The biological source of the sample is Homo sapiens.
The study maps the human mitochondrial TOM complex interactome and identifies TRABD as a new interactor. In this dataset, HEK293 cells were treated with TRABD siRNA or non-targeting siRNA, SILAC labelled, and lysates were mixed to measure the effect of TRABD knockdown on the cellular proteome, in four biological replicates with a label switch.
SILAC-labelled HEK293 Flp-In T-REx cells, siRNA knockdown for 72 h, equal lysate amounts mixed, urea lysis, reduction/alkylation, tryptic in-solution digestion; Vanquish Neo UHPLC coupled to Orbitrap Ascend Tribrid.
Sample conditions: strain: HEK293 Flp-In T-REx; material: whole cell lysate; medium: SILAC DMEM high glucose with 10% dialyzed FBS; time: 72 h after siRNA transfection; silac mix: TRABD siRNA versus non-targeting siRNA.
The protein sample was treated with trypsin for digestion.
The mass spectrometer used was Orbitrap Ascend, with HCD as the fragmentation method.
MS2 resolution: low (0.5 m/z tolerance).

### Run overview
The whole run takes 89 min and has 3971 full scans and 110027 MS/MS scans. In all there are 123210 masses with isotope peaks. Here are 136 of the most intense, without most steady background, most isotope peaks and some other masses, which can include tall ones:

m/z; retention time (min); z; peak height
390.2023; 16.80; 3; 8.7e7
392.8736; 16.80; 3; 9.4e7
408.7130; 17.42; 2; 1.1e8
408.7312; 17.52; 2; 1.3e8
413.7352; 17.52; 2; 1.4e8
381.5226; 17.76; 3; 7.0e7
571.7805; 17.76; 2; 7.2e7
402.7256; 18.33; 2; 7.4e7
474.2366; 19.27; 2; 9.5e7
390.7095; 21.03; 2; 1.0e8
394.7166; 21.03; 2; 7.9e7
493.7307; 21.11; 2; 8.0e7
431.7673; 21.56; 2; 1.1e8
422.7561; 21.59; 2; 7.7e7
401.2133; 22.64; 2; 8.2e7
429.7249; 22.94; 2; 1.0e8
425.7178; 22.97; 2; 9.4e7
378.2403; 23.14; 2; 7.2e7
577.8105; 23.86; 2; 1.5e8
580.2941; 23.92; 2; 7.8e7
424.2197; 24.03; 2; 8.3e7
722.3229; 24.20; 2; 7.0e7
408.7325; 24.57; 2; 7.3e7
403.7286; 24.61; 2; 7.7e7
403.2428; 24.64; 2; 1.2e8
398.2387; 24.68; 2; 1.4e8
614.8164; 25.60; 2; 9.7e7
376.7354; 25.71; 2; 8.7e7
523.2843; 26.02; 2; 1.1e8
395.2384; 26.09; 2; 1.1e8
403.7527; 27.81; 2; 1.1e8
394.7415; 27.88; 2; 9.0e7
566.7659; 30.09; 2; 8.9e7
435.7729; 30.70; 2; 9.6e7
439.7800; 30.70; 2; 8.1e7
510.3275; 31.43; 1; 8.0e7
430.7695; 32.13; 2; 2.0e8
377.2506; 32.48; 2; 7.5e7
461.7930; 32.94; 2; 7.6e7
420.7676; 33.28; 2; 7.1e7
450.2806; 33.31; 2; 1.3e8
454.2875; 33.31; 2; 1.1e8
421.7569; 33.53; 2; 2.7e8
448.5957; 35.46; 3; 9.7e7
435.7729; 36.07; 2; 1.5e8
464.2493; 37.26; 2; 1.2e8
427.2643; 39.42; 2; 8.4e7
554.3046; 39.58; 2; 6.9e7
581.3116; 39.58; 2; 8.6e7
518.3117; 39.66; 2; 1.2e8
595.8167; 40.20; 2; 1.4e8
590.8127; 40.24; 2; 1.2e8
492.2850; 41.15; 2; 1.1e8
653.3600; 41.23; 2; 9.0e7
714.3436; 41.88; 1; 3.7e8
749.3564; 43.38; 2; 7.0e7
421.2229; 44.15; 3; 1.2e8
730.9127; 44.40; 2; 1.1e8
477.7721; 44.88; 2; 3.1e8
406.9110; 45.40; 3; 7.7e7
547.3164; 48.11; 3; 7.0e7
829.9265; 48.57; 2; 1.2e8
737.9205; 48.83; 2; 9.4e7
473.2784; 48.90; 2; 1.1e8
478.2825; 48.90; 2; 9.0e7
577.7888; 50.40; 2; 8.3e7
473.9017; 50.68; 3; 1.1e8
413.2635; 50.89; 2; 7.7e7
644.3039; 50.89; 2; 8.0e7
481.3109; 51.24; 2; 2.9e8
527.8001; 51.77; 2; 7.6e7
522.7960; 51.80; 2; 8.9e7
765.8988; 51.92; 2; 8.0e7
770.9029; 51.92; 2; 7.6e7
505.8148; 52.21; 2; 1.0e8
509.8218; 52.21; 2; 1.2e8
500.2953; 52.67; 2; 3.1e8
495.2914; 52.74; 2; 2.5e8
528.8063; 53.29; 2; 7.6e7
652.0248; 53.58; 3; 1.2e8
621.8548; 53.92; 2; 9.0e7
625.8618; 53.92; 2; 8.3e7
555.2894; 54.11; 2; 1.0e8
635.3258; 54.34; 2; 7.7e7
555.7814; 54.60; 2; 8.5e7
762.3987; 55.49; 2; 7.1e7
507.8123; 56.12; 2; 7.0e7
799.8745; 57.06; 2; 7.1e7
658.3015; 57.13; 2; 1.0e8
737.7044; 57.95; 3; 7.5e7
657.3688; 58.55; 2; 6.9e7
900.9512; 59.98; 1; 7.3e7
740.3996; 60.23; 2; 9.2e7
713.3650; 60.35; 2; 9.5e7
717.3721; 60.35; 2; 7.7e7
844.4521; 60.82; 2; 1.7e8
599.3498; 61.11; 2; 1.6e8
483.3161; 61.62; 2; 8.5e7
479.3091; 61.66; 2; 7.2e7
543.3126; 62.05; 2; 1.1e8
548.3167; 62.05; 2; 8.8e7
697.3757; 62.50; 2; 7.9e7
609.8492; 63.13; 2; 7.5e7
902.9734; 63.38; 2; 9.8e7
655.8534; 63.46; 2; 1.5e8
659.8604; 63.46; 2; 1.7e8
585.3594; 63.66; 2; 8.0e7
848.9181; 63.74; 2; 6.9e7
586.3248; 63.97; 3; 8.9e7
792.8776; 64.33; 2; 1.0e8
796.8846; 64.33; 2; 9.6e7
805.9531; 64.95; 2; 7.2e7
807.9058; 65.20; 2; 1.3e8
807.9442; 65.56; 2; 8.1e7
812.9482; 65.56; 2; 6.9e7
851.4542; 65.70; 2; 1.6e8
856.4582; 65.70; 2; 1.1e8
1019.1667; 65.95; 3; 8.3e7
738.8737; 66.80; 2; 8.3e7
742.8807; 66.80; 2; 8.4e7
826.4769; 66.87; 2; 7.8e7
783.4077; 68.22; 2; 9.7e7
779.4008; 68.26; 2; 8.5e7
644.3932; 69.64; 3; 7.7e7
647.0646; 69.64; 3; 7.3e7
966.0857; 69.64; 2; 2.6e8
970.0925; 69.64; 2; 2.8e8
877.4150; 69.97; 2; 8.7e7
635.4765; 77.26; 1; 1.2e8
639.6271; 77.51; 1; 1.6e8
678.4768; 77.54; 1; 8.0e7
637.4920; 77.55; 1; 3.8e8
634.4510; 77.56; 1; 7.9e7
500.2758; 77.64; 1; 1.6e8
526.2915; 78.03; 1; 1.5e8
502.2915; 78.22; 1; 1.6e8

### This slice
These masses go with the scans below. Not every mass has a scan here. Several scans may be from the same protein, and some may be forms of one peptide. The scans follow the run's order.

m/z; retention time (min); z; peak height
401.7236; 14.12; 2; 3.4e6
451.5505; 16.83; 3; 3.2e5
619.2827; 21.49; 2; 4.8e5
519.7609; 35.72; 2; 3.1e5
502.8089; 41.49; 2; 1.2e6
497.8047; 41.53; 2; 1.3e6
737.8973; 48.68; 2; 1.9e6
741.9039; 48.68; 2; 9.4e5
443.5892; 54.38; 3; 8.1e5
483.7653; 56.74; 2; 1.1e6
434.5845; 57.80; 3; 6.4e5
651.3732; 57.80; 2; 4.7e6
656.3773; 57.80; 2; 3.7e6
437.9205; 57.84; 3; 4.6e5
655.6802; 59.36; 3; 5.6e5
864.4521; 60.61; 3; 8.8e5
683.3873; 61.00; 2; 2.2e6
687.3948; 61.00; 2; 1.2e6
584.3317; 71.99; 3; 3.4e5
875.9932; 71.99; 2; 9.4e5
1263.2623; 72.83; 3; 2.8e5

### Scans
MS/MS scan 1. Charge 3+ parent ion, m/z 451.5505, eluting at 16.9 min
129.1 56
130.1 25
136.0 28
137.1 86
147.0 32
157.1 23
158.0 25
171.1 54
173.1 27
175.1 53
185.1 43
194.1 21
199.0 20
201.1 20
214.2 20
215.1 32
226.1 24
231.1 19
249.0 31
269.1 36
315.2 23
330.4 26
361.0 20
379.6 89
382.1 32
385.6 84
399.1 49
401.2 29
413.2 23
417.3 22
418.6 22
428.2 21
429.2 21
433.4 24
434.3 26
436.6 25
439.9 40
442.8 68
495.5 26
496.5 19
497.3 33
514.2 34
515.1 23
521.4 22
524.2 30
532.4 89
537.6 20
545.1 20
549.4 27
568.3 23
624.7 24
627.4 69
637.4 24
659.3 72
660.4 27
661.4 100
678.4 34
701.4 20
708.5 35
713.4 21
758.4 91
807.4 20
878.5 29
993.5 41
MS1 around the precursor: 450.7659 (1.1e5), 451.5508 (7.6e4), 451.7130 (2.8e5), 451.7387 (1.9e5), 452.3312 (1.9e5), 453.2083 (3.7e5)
Peaks accounted for:
185.1: y(1)
413.2: y(3)
549.4: y(4)
678.4: y(5)
807.4: y(6)
878.5: y(7)
439.9: y(7)^2+
993.5: y(8)
497.3: y(8)^2+
175.1: b(2)
157.1: b(2)-H2O
147.0: a(2)
Possible identities: {"SSNADAEEK(+8)LDR(+10)": 0.99}

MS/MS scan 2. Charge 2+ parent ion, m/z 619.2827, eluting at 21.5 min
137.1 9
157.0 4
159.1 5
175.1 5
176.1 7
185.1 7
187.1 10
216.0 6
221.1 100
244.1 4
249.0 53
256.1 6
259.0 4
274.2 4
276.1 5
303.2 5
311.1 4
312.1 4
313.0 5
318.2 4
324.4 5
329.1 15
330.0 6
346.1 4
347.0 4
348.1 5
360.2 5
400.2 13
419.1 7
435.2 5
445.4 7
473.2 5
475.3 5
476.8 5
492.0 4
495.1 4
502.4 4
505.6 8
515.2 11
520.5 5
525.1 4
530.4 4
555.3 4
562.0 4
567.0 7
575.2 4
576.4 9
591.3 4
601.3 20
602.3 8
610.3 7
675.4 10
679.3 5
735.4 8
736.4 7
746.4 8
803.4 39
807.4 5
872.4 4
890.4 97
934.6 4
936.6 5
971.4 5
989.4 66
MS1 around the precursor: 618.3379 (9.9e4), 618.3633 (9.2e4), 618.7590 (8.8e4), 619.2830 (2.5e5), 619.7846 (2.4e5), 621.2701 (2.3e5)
Peaks accounted for:
329.1: y(3)
400.2: y(4)
515.2: y(5)
675.4: y(6)
803.4: y(8)
890.4: y(9)
989.4: y(10)
249.0: b(2)
348.1: b(3)
435.2: b(4)
137.1: y(1)-H2O
312.1: y(3)-NH3
872.4: y(9)-H2O
971.4: y(10)-H2O
221.1: a(2)
Possible identities: {"TFVSGAC(cam)DASSK(+8)": 0.99}

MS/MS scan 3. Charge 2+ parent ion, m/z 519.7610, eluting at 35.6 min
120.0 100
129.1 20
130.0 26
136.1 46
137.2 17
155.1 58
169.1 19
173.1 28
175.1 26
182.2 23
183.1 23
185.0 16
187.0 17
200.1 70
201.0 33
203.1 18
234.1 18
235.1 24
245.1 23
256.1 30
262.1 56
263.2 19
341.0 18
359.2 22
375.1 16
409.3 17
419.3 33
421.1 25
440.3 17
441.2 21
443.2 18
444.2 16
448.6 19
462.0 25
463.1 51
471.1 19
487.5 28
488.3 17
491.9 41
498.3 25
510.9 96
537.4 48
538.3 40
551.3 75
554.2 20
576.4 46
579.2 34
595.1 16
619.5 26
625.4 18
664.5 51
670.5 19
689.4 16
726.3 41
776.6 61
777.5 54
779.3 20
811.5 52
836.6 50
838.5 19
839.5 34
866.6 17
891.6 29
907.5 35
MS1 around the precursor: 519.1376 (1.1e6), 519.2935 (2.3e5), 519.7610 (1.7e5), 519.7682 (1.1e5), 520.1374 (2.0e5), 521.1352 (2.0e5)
Peaks accounted for:
155.1: y(1)
256.1: y(2)
419.3: y(3)
579.2: y(4)
726.3: y(5)
839.5: y(6)
200.1: b(2)
182.2: b(2)-H2O
443.2: b(4)-NH3
510.9: p-H2O^2+
120.0: imm(F)
136.1: imm(Y)
Possible identities: {"QAIFC(cam)YTK(+8)": 0.99}

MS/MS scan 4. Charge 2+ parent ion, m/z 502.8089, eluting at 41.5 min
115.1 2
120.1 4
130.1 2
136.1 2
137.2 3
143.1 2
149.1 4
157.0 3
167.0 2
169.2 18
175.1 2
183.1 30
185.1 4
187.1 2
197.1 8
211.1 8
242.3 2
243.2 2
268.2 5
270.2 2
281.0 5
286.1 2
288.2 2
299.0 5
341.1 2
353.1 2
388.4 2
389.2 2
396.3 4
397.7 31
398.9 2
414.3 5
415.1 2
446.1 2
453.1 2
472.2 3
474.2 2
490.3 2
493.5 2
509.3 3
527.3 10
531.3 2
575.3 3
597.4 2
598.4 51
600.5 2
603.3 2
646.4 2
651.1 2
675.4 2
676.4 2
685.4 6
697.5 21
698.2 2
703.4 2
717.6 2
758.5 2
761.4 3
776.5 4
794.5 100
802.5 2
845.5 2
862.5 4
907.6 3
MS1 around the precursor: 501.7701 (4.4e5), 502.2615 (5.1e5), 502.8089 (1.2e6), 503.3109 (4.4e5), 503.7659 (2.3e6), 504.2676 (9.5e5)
Peaks accounted for:
185.1: y(1)
414.3: y(3)
527.3: y(4)
598.4: y(5)
697.5: y(6)
794.5: y(7)
397.7: y(7)^2+
907.6: y(8)
211.1: b(2)
268.2: y(2)-H2O
396.3: y(3)-H2O
509.3: y(4)-H2O
776.5: y(7)-H2O
183.1: a(2)
Possible identities: {"PLPVALQTR(+10)": 0.99}

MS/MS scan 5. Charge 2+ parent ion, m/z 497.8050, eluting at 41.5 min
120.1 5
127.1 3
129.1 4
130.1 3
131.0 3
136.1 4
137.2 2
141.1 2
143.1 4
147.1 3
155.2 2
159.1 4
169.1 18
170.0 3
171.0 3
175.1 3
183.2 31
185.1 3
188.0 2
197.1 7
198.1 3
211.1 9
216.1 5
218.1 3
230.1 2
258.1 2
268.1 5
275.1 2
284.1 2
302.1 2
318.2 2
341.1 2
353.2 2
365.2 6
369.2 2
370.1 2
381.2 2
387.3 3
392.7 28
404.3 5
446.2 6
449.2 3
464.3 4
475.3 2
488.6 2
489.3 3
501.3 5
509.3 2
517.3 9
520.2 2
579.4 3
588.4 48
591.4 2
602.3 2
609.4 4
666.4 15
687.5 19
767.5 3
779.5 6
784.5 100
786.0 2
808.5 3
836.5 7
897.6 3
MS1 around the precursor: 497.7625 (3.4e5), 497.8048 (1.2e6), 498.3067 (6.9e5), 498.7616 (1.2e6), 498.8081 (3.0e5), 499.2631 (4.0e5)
Compared with scan 4, this peptide measures about 10.01 Da lighter. Shared peaks include that scan's b(2). Moved by the same mass: scan 4's y(1) to 175.1, y(3) to 404.3, y(4) to 517.3, y(5) to 588.4, y(6) to 687.5.
Peaks accounted for:
175.1: y(1)
404.3: y(3)
517.3: y(4)
588.4: y(5)
687.5: y(6)
784.5: y(7)
392.7: y(7)^2+
897.6: y(8)
211.1: b(2)
591.4: b(6)
387.3: y(3)-NH3
767.5: y(7)-NH3
183.2: a(2)
Possible identities: {"PLPVALQTR": 0.99}

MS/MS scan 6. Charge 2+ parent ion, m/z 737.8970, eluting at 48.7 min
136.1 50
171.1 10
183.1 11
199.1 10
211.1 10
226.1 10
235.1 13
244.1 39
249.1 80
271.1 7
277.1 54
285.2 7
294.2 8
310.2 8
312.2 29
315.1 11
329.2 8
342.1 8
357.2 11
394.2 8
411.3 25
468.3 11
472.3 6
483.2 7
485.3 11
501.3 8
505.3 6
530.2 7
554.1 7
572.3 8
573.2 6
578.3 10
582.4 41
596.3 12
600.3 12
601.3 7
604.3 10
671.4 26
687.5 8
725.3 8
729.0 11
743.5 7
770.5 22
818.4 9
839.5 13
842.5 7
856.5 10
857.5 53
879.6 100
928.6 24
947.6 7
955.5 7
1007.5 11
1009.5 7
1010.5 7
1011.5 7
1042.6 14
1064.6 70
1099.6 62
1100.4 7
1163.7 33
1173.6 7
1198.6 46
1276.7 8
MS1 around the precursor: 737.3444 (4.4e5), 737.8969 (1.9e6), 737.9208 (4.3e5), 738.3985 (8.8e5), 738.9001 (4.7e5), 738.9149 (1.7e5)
Peaks accounted for:
244.1: y(2)
357.2: y(3)
472.3: y(4)
671.4: y(6)
770.5: y(7)
857.5: y(8)
928.6: y(9)
1042.6: y(10)
1099.6: y(11)
1198.6: y(12)
277.1: b(2)
226.1: y(2)-H2O
582.4: y(5)-H2O
839.5: y(8)-H2O
530.2: b(5)-NH3
687.5: b(7)-H2O
249.1: a(2)
600.3: y(5) or b(6)-H2O
729.0: p-H2O^2+
136.1: imm(Y)
1100.4: y(11) isotope
Possible identities: {"IYVGNASVAQDIPK": 0.99}

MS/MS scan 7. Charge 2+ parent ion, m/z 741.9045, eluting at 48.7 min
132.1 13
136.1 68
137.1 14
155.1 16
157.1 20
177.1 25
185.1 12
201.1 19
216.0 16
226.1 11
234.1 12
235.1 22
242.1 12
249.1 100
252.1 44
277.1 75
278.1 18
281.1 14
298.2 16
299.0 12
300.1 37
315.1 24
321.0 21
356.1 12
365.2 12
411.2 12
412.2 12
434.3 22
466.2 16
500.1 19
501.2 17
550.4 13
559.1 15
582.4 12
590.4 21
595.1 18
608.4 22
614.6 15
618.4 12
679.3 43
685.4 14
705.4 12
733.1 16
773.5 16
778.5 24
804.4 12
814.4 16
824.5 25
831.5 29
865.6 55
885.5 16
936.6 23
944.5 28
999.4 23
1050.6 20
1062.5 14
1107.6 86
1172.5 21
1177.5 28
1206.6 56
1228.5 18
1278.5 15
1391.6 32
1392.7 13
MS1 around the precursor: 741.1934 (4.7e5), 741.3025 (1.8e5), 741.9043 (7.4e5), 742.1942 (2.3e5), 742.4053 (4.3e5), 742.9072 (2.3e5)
Relative to scan 6, this peptide measures about 8.01 Da heavier. Shared peaks include that scan's b(2). Shifted by that mass: scan 6's y(2) to 252.1, y(3) to 365.2, y(6) to 679.3, y(7) to 778.5, y(8) to 865.6.
Peaks accounted for:
155.1: y(1)
252.1: y(2)
365.2: y(3)
608.4: y(5)
679.3: y(6)
778.5: y(7)
865.6: y(8)
936.6: y(9)
1050.6: y(10)
1107.6: y(11)
1206.6: y(12)
685.4: y(13)^2+
277.1: b(2)
618.4: b(6)
705.4: b(7)
804.4: b(8)
234.1: y(2)-H2O
249.1: a(2)
590.4: a(6) or y(5)-H2O
733.1: p-H2O^2+
136.1: imm(Y)
Possible identities: {"IYVGNASVAQDIPK(+8)": 0.99}

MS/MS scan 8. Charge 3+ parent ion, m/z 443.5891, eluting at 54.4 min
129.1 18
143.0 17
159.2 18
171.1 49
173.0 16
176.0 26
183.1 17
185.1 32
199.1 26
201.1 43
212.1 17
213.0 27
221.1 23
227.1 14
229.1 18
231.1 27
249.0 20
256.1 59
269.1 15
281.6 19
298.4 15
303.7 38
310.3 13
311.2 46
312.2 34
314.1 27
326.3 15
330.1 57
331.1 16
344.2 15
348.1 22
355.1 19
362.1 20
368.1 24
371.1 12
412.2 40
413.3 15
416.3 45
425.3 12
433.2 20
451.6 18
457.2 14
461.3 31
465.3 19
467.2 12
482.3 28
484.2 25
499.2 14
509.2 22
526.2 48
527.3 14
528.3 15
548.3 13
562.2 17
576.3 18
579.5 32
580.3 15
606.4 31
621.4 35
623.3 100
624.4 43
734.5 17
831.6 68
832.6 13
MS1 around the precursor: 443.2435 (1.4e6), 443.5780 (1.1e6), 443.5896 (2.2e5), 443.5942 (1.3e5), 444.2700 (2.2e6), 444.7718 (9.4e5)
Peaks accounted for:
185.1: y(1)
256.1: y(2)
371.1: y(3)
484.2: y(4)
621.4: y(5)
311.2: y(5)^2+
734.5: y(6)
831.6: y(7)
416.3: y(7)^2+
199.1: b(2)
314.1: b(3)
298.4: b(6)^2+
467.2: y(4)-NH3
528.3: b(10)-H2O^2+
171.1: a(2)
832.6: y(7) isotope
Possible identities: {"VVDLAPLHLDAR(+10)": 0.99}

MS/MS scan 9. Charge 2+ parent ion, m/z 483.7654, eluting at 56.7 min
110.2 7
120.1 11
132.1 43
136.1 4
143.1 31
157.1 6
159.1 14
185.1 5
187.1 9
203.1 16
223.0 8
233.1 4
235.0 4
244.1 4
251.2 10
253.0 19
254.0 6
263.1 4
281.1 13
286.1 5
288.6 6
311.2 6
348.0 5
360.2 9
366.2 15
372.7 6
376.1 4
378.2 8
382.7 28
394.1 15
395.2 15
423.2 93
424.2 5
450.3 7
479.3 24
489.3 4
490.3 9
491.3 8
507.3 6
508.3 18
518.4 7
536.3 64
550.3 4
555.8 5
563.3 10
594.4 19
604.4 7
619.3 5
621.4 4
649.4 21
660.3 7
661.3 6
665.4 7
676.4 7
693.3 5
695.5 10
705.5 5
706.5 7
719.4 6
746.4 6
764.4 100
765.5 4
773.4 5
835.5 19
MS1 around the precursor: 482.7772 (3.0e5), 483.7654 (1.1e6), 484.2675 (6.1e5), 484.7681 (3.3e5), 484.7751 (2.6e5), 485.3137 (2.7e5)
Peaks accounted for:
132.1: y(1)
203.1: y(2)
286.1: b(2)
423.2: b(3)
536.3: b(4)
649.4: b(5)
764.4: b(6)
382.7: b(6)^2+
835.5: b(7)
185.1: y(2)-H2O
518.4: b(4)-H2O
746.4: b(6)-H2O
143.1: a(1)
508.3: a(4)
621.4: a(5)
110.2: imm(H)
424.2: b(3) isotope
765.5: b(6) isotope
Possible identities: {"(cam)-IDHILDAL": 0.70}

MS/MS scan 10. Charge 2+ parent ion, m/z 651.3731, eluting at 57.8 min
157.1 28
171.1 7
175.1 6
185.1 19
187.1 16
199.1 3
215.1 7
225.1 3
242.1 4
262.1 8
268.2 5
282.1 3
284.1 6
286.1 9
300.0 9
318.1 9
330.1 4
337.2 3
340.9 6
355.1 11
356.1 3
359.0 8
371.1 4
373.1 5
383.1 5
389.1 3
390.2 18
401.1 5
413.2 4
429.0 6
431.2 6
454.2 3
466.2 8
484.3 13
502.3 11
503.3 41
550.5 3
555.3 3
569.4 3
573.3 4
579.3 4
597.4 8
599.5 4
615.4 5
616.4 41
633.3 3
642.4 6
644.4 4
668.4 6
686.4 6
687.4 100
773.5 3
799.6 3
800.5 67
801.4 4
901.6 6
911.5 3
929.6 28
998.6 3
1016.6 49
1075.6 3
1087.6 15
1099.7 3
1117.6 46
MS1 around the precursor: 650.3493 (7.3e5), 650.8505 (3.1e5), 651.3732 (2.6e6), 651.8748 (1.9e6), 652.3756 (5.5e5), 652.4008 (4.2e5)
Peaks accounted for:
175.1: y(1)
262.1: y(2)
390.2: y(3)
503.3: y(4)
616.4: y(5)
687.4: y(6)
800.5: y(7)
929.6: y(8)
1016.6: y(9)
1117.6: y(10)
185.1: b(2)
286.1: b(3)
502.3: b(5)
615.4: b(6)
686.4: b(7)
599.5: y(5)-NH3
911.5: y(8)-H2O
998.6: y(9)-H2O
268.2: b(3)-H2O
355.1: b(4)-H2O
484.3: b(5)-H2O
597.4: b(6)-H2O
668.4: b(7)-H2O
157.1: a(2) or y(1)-H2O
642.4: p-H2O^2+
356.1: b(4)-H2O isotope
801.4: y(7) isotope
Possible identities: {"ALTSEIALLQSR": 0.99}

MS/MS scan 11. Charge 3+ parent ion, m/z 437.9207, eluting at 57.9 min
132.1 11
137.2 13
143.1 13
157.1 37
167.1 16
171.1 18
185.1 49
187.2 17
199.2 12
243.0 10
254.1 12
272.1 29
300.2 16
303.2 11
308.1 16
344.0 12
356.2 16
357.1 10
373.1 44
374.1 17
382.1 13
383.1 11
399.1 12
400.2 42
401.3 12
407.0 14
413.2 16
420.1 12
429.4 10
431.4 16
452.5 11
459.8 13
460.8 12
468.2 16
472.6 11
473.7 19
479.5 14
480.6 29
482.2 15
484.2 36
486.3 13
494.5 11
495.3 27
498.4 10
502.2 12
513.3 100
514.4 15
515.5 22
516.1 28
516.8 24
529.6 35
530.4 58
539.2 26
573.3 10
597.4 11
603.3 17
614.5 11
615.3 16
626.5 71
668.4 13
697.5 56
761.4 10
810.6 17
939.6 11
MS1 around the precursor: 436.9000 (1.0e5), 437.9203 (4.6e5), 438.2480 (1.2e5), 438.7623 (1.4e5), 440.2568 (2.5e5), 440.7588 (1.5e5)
Against scan 10, the neutral mass is about 10.01 Da heavier. The peaks in common include that scan's b(5) and b(6). Moved by the same mass: that scan's y(2) to 272.1, y(3) to 400.2, y(4) to 513.3, y(5) to 626.5, y(6) to 697.5.
Peaks accounted for:
272.1: y(2)
400.2: y(3)
513.3: y(4)
626.5: y(5)
697.5: y(6)
810.6: y(7)
939.6: y(8)
373.1: b(4)
502.2: b(5)
615.3: b(6)
308.1: b(6)^2+
344.0: b(7)^2+
495.3: y(4)-H2O
484.2: b(5)-H2O
157.1: a(2)
167.1: b(2)-H2O or y(1)-H2O
185.1: y(1) or b(2)
401.3: y(3) isotope
514.4: y(4) isotope
Possible identities: {"ALTSEIALLQSR(+10)": 0.99}

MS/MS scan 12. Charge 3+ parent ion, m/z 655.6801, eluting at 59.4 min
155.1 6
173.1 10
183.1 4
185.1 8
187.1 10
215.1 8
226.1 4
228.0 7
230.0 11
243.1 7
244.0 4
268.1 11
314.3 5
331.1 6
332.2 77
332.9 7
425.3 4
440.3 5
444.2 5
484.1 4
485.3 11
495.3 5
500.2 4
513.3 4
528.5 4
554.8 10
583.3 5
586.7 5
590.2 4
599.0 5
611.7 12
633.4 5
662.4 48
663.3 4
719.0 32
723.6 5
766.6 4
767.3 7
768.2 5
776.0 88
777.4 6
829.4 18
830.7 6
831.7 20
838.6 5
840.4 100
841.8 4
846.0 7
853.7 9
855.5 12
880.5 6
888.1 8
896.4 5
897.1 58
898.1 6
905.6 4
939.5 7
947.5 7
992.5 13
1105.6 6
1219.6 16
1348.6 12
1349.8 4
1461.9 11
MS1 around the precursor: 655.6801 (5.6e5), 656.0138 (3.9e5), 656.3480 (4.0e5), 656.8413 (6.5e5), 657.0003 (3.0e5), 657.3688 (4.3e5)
Peaks accounted for:
185.1: y(1)
332.2: y(2)
633.4: y(5)
829.4: y(7)
554.8: y(9)^2+
611.7: y(10)^2+
662.4: y(11)^2+
719.0: y(12)^2+
776.0: y(13)^2+
840.4: y(14)^2+
897.1: y(15)^2+
947.5: y(16)^2+
173.1: b(2)
831.7: y(14)-H2O^2+
888.1: y(15)-H2O^2+
155.1: b(2)-H2O
268.1: b(3)-H2O
Possible identities: {"ATLENITNLR(+10)PVGEDFR(+10)": 0.99}

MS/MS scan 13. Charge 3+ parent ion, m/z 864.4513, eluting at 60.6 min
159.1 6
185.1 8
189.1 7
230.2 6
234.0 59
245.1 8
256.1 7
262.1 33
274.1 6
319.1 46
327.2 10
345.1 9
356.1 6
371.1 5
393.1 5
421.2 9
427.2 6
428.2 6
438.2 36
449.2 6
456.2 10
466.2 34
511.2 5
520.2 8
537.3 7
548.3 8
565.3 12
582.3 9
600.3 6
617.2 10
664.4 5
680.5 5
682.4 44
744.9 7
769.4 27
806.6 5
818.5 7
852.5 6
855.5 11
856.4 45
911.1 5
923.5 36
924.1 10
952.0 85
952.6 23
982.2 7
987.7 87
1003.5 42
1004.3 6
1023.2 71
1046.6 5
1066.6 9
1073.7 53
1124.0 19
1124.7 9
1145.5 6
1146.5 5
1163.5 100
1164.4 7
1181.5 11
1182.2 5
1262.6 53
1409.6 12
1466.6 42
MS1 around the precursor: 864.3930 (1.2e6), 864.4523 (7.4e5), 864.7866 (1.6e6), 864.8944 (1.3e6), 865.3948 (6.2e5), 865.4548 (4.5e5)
Peaks accounted for:
185.1: y(1)
806.6: y(8)
1066.6: y(10)
617.2: y(11)^2+
744.9: y(13)^2+
818.5: y(14)^2+
923.5: y(16)^2+
952.0: y(17)^2+
987.7: y(18)^2+
1023.2: y(19)^2+
682.4: y(19)^3+
1073.7: y(20)^2+
1124.0: y(21)^2+
1181.5: y(22)^2+
159.1: b(2)
230.2: b(3)
345.1: b(4)
680.5: b(14)^2+
327.2: b(4)-H2O
428.2: b(5)-H2O
600.3: b(7)-H2O
Possible identities: {"TGADTTAAGPLFQQR(+10)PYPSPGAVLR(+10)": 0.98}

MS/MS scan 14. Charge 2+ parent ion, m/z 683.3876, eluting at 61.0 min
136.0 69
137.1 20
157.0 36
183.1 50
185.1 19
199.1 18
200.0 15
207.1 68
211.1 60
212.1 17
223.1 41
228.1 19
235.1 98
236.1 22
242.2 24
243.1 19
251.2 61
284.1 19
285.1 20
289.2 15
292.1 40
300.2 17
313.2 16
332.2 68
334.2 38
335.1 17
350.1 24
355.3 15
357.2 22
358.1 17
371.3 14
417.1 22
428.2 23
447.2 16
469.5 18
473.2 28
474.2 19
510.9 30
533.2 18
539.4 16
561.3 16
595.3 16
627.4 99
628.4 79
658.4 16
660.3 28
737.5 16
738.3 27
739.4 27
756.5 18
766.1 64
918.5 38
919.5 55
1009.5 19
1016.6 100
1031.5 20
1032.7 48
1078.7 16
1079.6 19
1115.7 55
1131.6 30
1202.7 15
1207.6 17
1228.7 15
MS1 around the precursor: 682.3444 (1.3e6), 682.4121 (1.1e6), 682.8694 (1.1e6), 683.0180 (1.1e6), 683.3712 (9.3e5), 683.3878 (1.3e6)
Peaks accounted for:
357.2: y(3)
428.2: y(4)
919.5: y(8)
1016.6: y(9)
1115.7: y(10)
1228.7: y(11)
251.2: b(2)
350.1: b(3)
447.2: b(4)
1009.5: b(9)
242.2: y(2)-H2O
332.2: b(3)-H2O
660.3: b(6)-H2O
223.1: a(2)
Possible identities: {"HIVPAC(cam)FLAPLK": 0.99}

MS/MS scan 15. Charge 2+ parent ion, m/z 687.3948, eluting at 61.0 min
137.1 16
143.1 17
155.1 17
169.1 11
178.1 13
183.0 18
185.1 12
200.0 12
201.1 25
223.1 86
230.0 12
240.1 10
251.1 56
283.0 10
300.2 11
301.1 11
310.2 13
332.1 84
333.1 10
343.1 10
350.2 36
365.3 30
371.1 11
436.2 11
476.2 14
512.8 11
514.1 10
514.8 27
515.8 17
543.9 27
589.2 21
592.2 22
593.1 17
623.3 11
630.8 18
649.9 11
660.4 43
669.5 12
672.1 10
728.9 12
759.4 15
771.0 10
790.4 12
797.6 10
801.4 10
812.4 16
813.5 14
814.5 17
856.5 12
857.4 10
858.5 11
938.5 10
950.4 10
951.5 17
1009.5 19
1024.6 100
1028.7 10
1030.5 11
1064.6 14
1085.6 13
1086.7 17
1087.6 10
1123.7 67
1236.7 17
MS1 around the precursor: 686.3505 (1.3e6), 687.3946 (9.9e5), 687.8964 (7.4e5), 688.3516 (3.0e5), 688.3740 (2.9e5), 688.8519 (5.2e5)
Compared with scan 14, this peptide measures about 8.01 Da heavier. Recurring here: scan 14's b(2), b(3) and b(9). Moved by the same mass: scan 14's y(3) to 365.3, y(4) to 436.2, y(9) to 1024.6, y(10) to 1123.7, y(11) to 1236.7.
Peaks accounted for:
155.1: y(1)
365.3: y(3)
436.2: y(4)
856.5: y(7)
1024.6: y(9)
512.8: y(9)^2+
1123.7: y(10)
1236.7: y(11)
251.1: b(2)
350.2: b(3)
938.5: b(8)
1009.5: b(9)
137.1: y(1)-H2O
332.1: b(3)-H2O
660.4: b(6)-H2O
223.1: a(2)
Possible identities: {"HIVPAC(cam)FLAPLK(+8)": 0.99}

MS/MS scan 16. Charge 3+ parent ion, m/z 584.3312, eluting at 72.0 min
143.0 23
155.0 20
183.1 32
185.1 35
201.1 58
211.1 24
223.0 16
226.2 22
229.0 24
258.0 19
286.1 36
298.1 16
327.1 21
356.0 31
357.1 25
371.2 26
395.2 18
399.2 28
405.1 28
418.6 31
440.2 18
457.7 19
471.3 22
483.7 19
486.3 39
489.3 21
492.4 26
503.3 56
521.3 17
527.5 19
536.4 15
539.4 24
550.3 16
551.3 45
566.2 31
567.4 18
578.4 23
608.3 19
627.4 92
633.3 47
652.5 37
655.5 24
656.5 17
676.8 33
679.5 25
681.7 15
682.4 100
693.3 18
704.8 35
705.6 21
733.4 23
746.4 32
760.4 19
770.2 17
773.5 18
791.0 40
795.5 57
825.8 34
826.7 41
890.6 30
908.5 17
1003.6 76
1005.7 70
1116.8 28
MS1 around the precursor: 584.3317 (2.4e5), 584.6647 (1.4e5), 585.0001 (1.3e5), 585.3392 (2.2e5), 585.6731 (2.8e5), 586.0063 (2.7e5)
Peaks accounted for:
155.0: y(1)
226.2: y(2)
327.1: y(3)
440.2: y(4)
682.4: y(6)
795.5: y(7)
908.5: y(8)
1005.7: y(9)
503.3: y(9)^2+
229.0: b(2)
486.3: b(4)
633.3: b(5)
746.4: b(6)
550.3: y(5)-H2O
211.1: b(2)-H2O
201.1: a(2)
578.4: p-H2O^3+
Possible identities: {"DLQEFIPLINQITAK(+8)": 0.99}

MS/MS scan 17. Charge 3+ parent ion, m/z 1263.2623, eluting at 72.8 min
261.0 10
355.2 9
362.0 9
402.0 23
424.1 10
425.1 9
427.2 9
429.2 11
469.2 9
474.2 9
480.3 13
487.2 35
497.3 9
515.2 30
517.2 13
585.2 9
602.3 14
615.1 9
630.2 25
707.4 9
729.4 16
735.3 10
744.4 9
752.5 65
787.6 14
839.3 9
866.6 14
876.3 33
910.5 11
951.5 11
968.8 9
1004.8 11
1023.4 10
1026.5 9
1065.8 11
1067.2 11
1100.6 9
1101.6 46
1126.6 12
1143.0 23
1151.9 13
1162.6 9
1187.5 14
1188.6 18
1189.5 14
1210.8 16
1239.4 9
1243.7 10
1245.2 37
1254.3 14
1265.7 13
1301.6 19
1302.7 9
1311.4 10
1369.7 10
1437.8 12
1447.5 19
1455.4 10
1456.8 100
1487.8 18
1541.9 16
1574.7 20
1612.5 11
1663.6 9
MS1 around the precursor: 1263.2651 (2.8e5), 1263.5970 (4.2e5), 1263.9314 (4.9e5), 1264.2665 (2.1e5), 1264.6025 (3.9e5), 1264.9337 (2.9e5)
Peaks accounted for:
355.2: y(3)
752.5: y(7)
1101.6: y(10)
1188.6: y(11)
1301.6: y(12)
1487.8: y(13)
744.4: y(13)^2+
1574.7: y(14)
951.5: y(17)^2+
1151.9: y(21)^2+
1245.2: y(22)^2+
1456.8: y(25)^2+
1541.9: y(27)^2+
362.0: b(3)
876.3: b(8)
487.2: b(9)^2+
735.3: a(7) or y(7)-NH3
1143.0: y(21)-H2O^2+ or y(30)^3+
1189.5: y(11) isotope
1302.7: y(12) isotope
Possible identities: {"VFDPSC(cam)GLPYYWNADTDLVSWLSPHDPNSVVTK(+8)": 0.90}

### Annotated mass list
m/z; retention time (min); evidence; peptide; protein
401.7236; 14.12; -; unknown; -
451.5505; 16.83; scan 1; SSNADAEEK(+8)LDR(+10); PQBP1
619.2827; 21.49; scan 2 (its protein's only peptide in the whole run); TFVSGAC(cam)DASSK(+8); GNB4 (rests on one peptide)
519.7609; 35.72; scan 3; QAIFC(cam)YTK(+8); GTF3C3
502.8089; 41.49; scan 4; PLPVALQTR(+10); PQBP1
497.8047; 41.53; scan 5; PLPVALQTR; PQBP1
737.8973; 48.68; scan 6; IYVGNASVAQDIPK; DUSP3
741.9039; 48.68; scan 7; IYVGNASVAQDIPK(+8); DUSP3
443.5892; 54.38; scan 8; VVDLAPLHLDAR(+10); GTF3C3
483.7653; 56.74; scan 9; (cam)-IDHILDAL (uncertain); RPN1, if the peptide is right
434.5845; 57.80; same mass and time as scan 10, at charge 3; ALTSEIALLQSR; RPN1
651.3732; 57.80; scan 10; ALTSEIALLQSR; RPN1
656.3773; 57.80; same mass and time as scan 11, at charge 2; ALTSEIALLQSR(+10); RPN1
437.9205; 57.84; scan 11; ALTSEIALLQSR(+10); RPN1
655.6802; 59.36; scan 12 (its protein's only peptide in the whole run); ATLENITNLR(+10)PVGEDFR(+10); CZIB (rests on one peptide)
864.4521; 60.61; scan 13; TGADTTAAGPLFQQR(+10)PYPSPGAVLR(+10); PQBP1
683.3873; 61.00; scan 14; HIVPAC(cam)FLAPLK; XPOT
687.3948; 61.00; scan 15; HIVPAC(cam)FLAPLK(+8); XPOT
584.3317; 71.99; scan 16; DLQEFIPLINQITAK(+8); XPOT
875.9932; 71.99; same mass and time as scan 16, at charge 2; DLQEFIPLINQITAK(+8); XPOT
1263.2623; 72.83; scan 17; VFDPSC(cam)GLPYYWNADTDLVSWLSPHDPNSVVTK(+8); PQBP1

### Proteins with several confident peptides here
- Scans 1, 4, 5, 13 and 17: 4 peptides of Polyglutamine-binding protein 1 (PQBP1, O60828). These scans cover residues 2-10, 55-87, 94-105 and 229-253 of its 265 residues.
- Scans 3 and 8: 2 peptides of General transcription factor 3C polypeptide 3 (GTF3C3, Q9Y5Q9). These scans cover residues 235-242 and 482-493 of its 886 residues.
- Scans 14, 15 and 16: 2 peptides of Exportin-T (XPOT, O43592). These scans cover residues 738-752 and 872-883 of its 962 residues.